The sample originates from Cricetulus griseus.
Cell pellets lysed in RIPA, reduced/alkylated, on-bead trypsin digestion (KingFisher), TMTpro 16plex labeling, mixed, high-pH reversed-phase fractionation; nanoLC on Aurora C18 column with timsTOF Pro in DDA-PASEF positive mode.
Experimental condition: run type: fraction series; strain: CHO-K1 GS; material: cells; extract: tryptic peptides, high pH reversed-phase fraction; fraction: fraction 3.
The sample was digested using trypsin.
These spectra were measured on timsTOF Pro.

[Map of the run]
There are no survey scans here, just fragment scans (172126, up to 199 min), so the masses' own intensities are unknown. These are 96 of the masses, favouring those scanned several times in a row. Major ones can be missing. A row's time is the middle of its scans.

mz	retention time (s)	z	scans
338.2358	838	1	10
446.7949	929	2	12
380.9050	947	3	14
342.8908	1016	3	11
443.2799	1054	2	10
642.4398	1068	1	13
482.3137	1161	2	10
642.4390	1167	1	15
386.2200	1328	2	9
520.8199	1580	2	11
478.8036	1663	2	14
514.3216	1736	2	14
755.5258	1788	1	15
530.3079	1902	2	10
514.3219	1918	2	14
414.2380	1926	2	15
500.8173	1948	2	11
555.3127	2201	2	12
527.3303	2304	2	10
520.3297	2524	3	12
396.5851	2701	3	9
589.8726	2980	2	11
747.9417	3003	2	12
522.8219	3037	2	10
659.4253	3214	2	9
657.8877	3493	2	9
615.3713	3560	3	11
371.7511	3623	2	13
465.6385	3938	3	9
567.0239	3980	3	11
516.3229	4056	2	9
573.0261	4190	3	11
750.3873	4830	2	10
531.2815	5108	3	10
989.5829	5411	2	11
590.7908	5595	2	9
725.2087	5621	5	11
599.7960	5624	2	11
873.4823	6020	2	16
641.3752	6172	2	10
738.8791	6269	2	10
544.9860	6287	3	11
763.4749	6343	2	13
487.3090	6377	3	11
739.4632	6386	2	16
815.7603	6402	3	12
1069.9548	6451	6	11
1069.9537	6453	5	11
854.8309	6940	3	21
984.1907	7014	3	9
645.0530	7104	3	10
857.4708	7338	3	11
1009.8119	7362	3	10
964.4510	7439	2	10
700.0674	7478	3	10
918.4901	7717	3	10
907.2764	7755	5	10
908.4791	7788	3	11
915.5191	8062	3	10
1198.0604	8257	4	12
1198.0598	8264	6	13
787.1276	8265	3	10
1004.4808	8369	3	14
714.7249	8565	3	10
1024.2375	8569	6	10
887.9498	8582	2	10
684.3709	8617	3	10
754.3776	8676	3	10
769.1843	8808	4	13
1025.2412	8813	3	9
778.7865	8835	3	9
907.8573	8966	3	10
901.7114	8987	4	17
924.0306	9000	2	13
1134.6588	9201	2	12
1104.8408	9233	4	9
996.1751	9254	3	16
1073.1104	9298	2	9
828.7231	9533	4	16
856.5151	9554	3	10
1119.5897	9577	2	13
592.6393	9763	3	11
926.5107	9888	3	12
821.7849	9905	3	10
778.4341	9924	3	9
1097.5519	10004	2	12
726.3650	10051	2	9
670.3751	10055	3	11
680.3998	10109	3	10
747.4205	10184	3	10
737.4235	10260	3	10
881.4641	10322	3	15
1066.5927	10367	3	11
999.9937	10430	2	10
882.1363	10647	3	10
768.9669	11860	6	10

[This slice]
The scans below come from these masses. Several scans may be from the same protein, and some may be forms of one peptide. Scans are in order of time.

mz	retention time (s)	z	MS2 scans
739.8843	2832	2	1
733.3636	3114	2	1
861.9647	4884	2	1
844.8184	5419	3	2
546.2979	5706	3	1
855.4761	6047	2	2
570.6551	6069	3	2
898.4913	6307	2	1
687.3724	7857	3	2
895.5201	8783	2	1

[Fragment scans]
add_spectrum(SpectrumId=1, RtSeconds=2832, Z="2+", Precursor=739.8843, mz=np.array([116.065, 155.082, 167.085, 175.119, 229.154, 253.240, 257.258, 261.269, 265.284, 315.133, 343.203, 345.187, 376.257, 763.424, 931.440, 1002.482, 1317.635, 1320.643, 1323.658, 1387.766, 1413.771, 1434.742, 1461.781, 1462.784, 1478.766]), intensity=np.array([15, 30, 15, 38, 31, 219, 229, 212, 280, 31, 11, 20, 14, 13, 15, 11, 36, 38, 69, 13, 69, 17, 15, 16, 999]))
Best match: [TMTpro]-ATAASGPC[Carbamidomethyl]VGGAR, 0.90
Marked peaks:
prec 1478.766
y1 175.119
y10 931.440
b1 376.257
b6 763.424
y11 1002.482

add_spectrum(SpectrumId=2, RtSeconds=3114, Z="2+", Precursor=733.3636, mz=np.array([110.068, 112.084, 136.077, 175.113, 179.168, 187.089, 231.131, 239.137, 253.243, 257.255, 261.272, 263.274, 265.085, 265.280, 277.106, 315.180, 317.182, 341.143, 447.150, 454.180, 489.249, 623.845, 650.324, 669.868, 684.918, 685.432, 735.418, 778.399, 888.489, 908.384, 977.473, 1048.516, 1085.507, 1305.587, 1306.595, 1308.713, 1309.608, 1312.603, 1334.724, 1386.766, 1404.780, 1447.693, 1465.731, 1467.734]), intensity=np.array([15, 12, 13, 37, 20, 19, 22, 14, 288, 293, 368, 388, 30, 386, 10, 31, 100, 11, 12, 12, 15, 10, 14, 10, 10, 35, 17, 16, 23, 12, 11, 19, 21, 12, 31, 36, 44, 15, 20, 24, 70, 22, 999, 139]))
Best match: [TMTpro]-GGC[Carbamidomethyl]AQQAAGWR, 0.90
Marked peaks:
prec 1465.731
b8 1048.516
b5 778.399
y4 489.249
b4 650.324
b7 977.473

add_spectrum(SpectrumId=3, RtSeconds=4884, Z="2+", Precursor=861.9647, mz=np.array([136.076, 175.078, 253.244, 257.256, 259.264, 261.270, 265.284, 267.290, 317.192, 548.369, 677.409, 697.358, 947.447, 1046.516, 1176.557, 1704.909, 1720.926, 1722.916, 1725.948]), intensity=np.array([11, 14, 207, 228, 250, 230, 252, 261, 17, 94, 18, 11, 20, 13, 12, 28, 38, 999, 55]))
Best match: [TMTpro]-MSSSYSVEPK[TMTpro], 0.90
Marked peaks:
prec 1722.916
y2 548.369
b6 947.447
y3 677.409
b7 1046.516
imm Y 136.076
b4 697.358

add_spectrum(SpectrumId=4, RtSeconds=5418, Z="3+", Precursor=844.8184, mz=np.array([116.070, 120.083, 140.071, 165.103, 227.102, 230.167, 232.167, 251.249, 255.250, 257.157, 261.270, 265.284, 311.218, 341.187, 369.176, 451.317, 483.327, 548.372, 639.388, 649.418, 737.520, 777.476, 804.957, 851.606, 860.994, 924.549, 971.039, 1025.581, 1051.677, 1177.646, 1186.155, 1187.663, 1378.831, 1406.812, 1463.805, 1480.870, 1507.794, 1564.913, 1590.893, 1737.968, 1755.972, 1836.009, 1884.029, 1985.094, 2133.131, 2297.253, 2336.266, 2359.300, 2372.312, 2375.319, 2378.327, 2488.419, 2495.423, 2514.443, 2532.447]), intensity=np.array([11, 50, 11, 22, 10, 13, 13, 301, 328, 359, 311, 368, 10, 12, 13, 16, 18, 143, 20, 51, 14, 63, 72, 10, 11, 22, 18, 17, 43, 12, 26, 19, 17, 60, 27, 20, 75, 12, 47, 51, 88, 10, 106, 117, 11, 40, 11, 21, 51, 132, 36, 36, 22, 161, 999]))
Best match: [TMTpro]-K[TMTpro]LNSPEETTFQTPK[TMTpro], 0.99
Marked peaks:
prec 2532.447
y2 548.372
b12 1985.094
b11 1884.029
b10 1755.972
b9^2 804.957
y4 777.476
b7 1406.812
b10-H2O 1737.968
y3 649.418
imm F 120.083
b9-H2O 1590.893
b4 1051.677
y5 924.549
b6^2 639.388
y6 1025.581
y1 451.317
b1 737.520

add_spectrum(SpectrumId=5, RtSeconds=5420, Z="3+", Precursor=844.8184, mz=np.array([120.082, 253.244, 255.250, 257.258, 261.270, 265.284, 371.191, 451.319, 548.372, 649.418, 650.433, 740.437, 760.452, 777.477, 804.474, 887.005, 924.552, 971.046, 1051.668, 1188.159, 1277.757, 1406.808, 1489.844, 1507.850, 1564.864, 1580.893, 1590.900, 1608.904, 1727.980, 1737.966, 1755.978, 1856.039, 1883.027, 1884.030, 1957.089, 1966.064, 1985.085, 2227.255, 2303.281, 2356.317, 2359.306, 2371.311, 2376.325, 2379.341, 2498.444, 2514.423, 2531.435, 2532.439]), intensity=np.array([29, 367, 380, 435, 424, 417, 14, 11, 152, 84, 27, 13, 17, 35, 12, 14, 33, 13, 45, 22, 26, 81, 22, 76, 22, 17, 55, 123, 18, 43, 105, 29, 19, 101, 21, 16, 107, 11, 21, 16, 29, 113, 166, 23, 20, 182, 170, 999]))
The same precursor as scan 4 and at about the same time. The peaks in common include scan 4's b10, b11, b12, y1, y2, y3, y4 and y5.
Best match: [TMTpro]-K[TMTpro]LNSPEETTFQTPK[TMTpro], 0.99
Marked peaks:
prec 2532.439
y2 548.372
b9 1608.904
b12 1985.085
b10 1755.978
b11 1884.030
y3 649.418
b7 1406.808
b8 1507.850
b9-H2O 1590.900
b4 1051.668
b10-H2O 1737.966
y4 777.477
y5 924.552
imm F 120.082
a11 1856.039
b6 1277.757
b8-H2O 1489.844
a12 1957.089
a10 1727.980
y4-NH3 760.452
y1 451.319

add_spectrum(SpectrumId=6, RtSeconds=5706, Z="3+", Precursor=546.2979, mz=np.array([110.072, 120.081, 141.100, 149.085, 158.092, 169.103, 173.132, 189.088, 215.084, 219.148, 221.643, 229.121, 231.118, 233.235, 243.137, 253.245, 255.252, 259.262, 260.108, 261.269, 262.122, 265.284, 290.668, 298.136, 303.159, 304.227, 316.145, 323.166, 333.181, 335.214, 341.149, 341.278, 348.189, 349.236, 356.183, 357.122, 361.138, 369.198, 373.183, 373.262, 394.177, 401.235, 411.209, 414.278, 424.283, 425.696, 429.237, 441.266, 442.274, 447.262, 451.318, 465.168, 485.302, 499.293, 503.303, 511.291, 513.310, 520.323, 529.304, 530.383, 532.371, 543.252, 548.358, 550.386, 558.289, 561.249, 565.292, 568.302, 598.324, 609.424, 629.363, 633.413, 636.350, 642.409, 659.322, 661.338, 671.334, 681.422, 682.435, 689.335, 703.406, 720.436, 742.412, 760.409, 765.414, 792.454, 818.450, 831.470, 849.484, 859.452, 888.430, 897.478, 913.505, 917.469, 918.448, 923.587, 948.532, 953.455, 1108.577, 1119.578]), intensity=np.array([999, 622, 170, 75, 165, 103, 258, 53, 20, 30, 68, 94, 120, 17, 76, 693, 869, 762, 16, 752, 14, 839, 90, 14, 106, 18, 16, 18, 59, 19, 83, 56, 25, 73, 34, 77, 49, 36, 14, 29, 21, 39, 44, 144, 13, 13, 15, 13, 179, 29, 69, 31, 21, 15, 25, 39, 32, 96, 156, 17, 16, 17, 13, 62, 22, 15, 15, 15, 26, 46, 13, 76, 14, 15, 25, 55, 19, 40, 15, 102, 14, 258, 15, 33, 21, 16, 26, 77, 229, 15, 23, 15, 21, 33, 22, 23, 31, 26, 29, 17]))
Best match: [TMTpro]-HSC[Carbamidomethyl]VESLFVVR, 0.99
Marked peaks:
imm H 110.072
imm F 120.081
y6 720.436
y7 849.484
b1 442.274
y1-NH3 158.092
b2 529.304
a1 414.278
b3 689.335
y4 520.323
y7-H2O 831.470
y5 633.413
b1^2 221.643
a3 661.338
b2-H2O 511.291
y9 1108.577
y3 373.262
internal SLFV 447.262
internal SLF 348.189
y4-NH3 503.303
b3-H2O 671.334
internal VESL 429.237
y6-NH3 703.406

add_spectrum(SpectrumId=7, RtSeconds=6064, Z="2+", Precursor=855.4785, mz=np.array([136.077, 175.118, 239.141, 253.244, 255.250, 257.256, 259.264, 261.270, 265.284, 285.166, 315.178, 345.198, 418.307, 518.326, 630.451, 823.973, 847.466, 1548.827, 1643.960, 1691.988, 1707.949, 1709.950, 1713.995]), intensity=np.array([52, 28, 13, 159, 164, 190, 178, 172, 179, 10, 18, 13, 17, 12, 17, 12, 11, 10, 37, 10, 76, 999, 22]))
Best match: [TMTpro]-LVLYQEAAATNGR, 0.60 or anything else, 0.40
Marked peaks:
prec 1709.950
imm Y 136.077
y1 175.118
b3 630.451

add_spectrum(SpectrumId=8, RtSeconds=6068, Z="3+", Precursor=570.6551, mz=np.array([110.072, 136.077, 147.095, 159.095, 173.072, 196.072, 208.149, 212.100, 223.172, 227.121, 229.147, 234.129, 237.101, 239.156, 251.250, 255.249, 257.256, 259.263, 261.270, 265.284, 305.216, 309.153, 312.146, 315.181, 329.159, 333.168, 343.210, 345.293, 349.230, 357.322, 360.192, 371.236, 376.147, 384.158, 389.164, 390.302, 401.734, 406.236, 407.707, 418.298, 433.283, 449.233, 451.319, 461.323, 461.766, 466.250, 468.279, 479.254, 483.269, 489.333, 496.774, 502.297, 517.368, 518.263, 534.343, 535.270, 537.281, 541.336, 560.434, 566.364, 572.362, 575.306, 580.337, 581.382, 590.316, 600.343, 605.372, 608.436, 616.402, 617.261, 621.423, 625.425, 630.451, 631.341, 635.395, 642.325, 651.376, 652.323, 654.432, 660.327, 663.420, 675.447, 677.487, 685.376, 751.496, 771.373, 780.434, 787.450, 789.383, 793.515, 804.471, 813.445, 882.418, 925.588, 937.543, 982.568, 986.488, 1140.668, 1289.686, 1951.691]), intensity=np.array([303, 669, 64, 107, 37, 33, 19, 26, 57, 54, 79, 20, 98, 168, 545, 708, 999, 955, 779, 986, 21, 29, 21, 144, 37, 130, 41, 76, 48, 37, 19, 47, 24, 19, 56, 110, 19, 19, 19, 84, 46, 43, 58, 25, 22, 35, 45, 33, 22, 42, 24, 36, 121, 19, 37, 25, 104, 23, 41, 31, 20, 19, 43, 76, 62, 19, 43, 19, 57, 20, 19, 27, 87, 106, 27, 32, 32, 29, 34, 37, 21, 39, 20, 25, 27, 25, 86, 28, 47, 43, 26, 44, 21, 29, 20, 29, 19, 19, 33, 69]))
Best match: [TMTpro]-LVLYQEAAATNGR, 0.90
Marked peaks:
imm Y 136.077
b2 517.368
a1 390.302
b3 630.451
b1 418.298
y8 789.383
b4 793.515
y3-NH3 329.159
y7-H2O 642.325
y8-H2O 771.373
cleaved tag 305.216
y5 518.263

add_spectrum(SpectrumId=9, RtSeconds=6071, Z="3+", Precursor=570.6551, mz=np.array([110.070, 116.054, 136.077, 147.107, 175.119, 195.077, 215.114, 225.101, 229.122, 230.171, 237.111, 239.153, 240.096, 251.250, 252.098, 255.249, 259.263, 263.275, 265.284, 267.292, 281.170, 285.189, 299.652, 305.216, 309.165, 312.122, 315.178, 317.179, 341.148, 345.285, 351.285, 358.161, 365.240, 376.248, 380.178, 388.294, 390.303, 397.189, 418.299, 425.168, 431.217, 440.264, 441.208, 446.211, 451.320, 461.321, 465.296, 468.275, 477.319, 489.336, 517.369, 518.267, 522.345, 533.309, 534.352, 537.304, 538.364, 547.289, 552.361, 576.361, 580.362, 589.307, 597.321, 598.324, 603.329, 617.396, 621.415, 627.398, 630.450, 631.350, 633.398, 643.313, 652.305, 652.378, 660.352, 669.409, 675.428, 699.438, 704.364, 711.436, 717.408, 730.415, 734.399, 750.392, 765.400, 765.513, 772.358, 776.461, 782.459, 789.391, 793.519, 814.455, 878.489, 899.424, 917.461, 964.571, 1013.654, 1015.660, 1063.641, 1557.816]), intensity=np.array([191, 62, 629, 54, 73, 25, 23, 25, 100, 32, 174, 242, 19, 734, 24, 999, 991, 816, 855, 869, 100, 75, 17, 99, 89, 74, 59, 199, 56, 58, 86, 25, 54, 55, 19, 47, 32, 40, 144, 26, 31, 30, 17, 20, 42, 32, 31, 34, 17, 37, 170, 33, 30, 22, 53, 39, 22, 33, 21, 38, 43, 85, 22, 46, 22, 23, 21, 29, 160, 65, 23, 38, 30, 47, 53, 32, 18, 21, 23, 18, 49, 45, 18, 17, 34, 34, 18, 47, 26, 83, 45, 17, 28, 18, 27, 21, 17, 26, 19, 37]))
Same precursor as scan 8 and at about the same time. The peaks in common include scan 8's b1, b2, b3, b4, y5 and y8.
Best match: [TMTpro]-LVLYQEAAATNGR, 0.99
Marked peaks:
imm Y 136.077
b2 517.369
b3 630.450
b1 418.299
cleaved tag 305.216
y6 589.307
y8 789.391
y1 175.119
y7 660.352
b4 793.519
y7-NH3 643.313
y5 518.267
a1 390.303
y9 917.461
y2-NH3 215.114
y9-H2O 899.424
y8-NH3 772.358

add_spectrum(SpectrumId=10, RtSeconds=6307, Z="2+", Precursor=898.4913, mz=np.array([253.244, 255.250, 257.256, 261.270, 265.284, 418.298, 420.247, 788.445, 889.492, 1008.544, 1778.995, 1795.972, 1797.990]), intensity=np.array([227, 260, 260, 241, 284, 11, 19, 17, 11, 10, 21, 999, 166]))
Best match: [TMTpro]-ISGSLMDSSYK[TMTpro], 0.60 or anything else, 0.40
Marked peaks:
prec 1795.972
y4 788.445
b1 418.298
prec-H2O^2 889.492
b7 1008.544

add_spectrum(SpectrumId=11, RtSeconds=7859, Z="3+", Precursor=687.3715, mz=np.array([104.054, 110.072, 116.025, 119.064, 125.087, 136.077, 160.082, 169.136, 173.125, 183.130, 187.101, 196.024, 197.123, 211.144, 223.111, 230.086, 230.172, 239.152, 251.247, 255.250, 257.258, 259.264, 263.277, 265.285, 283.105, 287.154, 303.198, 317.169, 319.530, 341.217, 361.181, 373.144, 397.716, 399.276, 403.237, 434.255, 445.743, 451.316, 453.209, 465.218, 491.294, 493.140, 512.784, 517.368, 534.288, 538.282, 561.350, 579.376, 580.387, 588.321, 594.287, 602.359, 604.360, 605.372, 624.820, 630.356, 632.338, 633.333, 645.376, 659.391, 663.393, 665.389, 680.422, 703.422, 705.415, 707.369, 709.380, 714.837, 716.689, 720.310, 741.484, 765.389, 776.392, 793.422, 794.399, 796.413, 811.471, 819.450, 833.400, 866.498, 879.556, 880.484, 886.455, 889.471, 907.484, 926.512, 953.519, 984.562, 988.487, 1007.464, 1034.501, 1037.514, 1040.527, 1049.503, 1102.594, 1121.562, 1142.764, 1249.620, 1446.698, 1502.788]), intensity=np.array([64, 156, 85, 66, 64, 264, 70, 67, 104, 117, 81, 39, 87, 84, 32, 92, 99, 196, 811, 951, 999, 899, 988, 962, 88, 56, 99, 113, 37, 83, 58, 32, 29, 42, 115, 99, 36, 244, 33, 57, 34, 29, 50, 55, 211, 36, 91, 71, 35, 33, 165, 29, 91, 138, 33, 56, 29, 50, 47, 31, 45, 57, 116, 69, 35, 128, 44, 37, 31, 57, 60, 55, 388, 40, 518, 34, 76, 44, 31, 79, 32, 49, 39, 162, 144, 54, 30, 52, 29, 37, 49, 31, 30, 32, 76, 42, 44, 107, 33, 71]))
Best match: [TMTpro]-EC[Carbamidomethyl]LSLLNDMTQK[TMTpro], 0.99
Marked peaks:
b4 794.399
b4-H2O 776.392
y1 451.316
b2 594.287
b5-H2O 889.471
b5 907.484
b3 707.369
y3 680.422
b8 1249.620
b1 434.255
y4 811.471
y2 579.376
imm M 104.054
y3-NH3 663.393
y6 1040.527
y4-NH3^2 397.716

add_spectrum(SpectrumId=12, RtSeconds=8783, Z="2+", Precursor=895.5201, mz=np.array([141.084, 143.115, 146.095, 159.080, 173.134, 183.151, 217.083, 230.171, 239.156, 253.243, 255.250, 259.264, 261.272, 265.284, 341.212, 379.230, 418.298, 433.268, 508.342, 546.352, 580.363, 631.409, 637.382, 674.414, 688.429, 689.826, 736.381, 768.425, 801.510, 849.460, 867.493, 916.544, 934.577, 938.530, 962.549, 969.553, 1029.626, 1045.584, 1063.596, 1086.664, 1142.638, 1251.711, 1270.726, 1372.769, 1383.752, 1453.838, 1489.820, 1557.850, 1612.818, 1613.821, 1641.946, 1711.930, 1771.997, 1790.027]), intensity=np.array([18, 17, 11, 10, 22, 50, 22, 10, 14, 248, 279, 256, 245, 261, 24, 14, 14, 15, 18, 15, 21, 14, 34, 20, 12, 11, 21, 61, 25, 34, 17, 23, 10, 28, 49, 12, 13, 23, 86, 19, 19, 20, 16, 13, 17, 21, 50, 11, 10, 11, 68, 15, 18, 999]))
Best match: [TMTpro]-LQQFLEFK[TMTpro]E, 0.90
Marked peaks:
prec 1790.027
b6 1063.596
b5-H2O 916.544
b6-H2O 1045.584
y2 580.363
b3 674.414
b2 546.352
b1 418.298
y8 1372.769
y5 969.553
b5 934.577

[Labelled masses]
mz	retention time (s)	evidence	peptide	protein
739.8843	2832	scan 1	[TMTpro]-ATAASGPC[Carbamidomethyl]VGGAR	Ndc1
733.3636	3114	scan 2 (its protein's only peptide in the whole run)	[TMTpro]-GGC[Carbamidomethyl]AQQAAGWR	Rbm6 (rests on one peptide)
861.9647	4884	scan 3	[TMTpro]-MSSSYSVEPK[TMTpro]	Ndc1
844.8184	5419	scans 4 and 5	[TMTpro]-K[TMTpro]LNSPEETTFQTPK[TMTpro]	Ndc1
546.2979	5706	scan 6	[TMTpro]-HSC[Carbamidomethyl]VESLFVVR	Ndc1
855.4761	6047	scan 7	[TMTpro]-LVLYQEAAATNGR (uncertain)	Ndc1, if the peptide is right
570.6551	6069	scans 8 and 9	[TMTpro]-LVLYQEAAATNGR	Ndc1
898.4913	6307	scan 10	[TMTpro]-ISGSLMDSSYK[TMTpro] (uncertain)	Ndc1, if the peptide is right
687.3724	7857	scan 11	[TMTpro]-EC[Carbamidomethyl]LSLLNDMTQK[TMTpro]	Ndc1
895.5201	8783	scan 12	[TMTpro]-LQQFLEFK[TMTpro]E	Ndc1

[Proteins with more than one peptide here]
- Scans 1, 3, 4, 5, 6, 8, 9, 11 and 12: 7 peptides of Nucleoporin NDC1 (Ndc1, A0A8C2N207). These scans cover residues 105-117, 318-328, 471-519 and 767-775 of its 775 residues. Scans 7 and 10 may belong here too.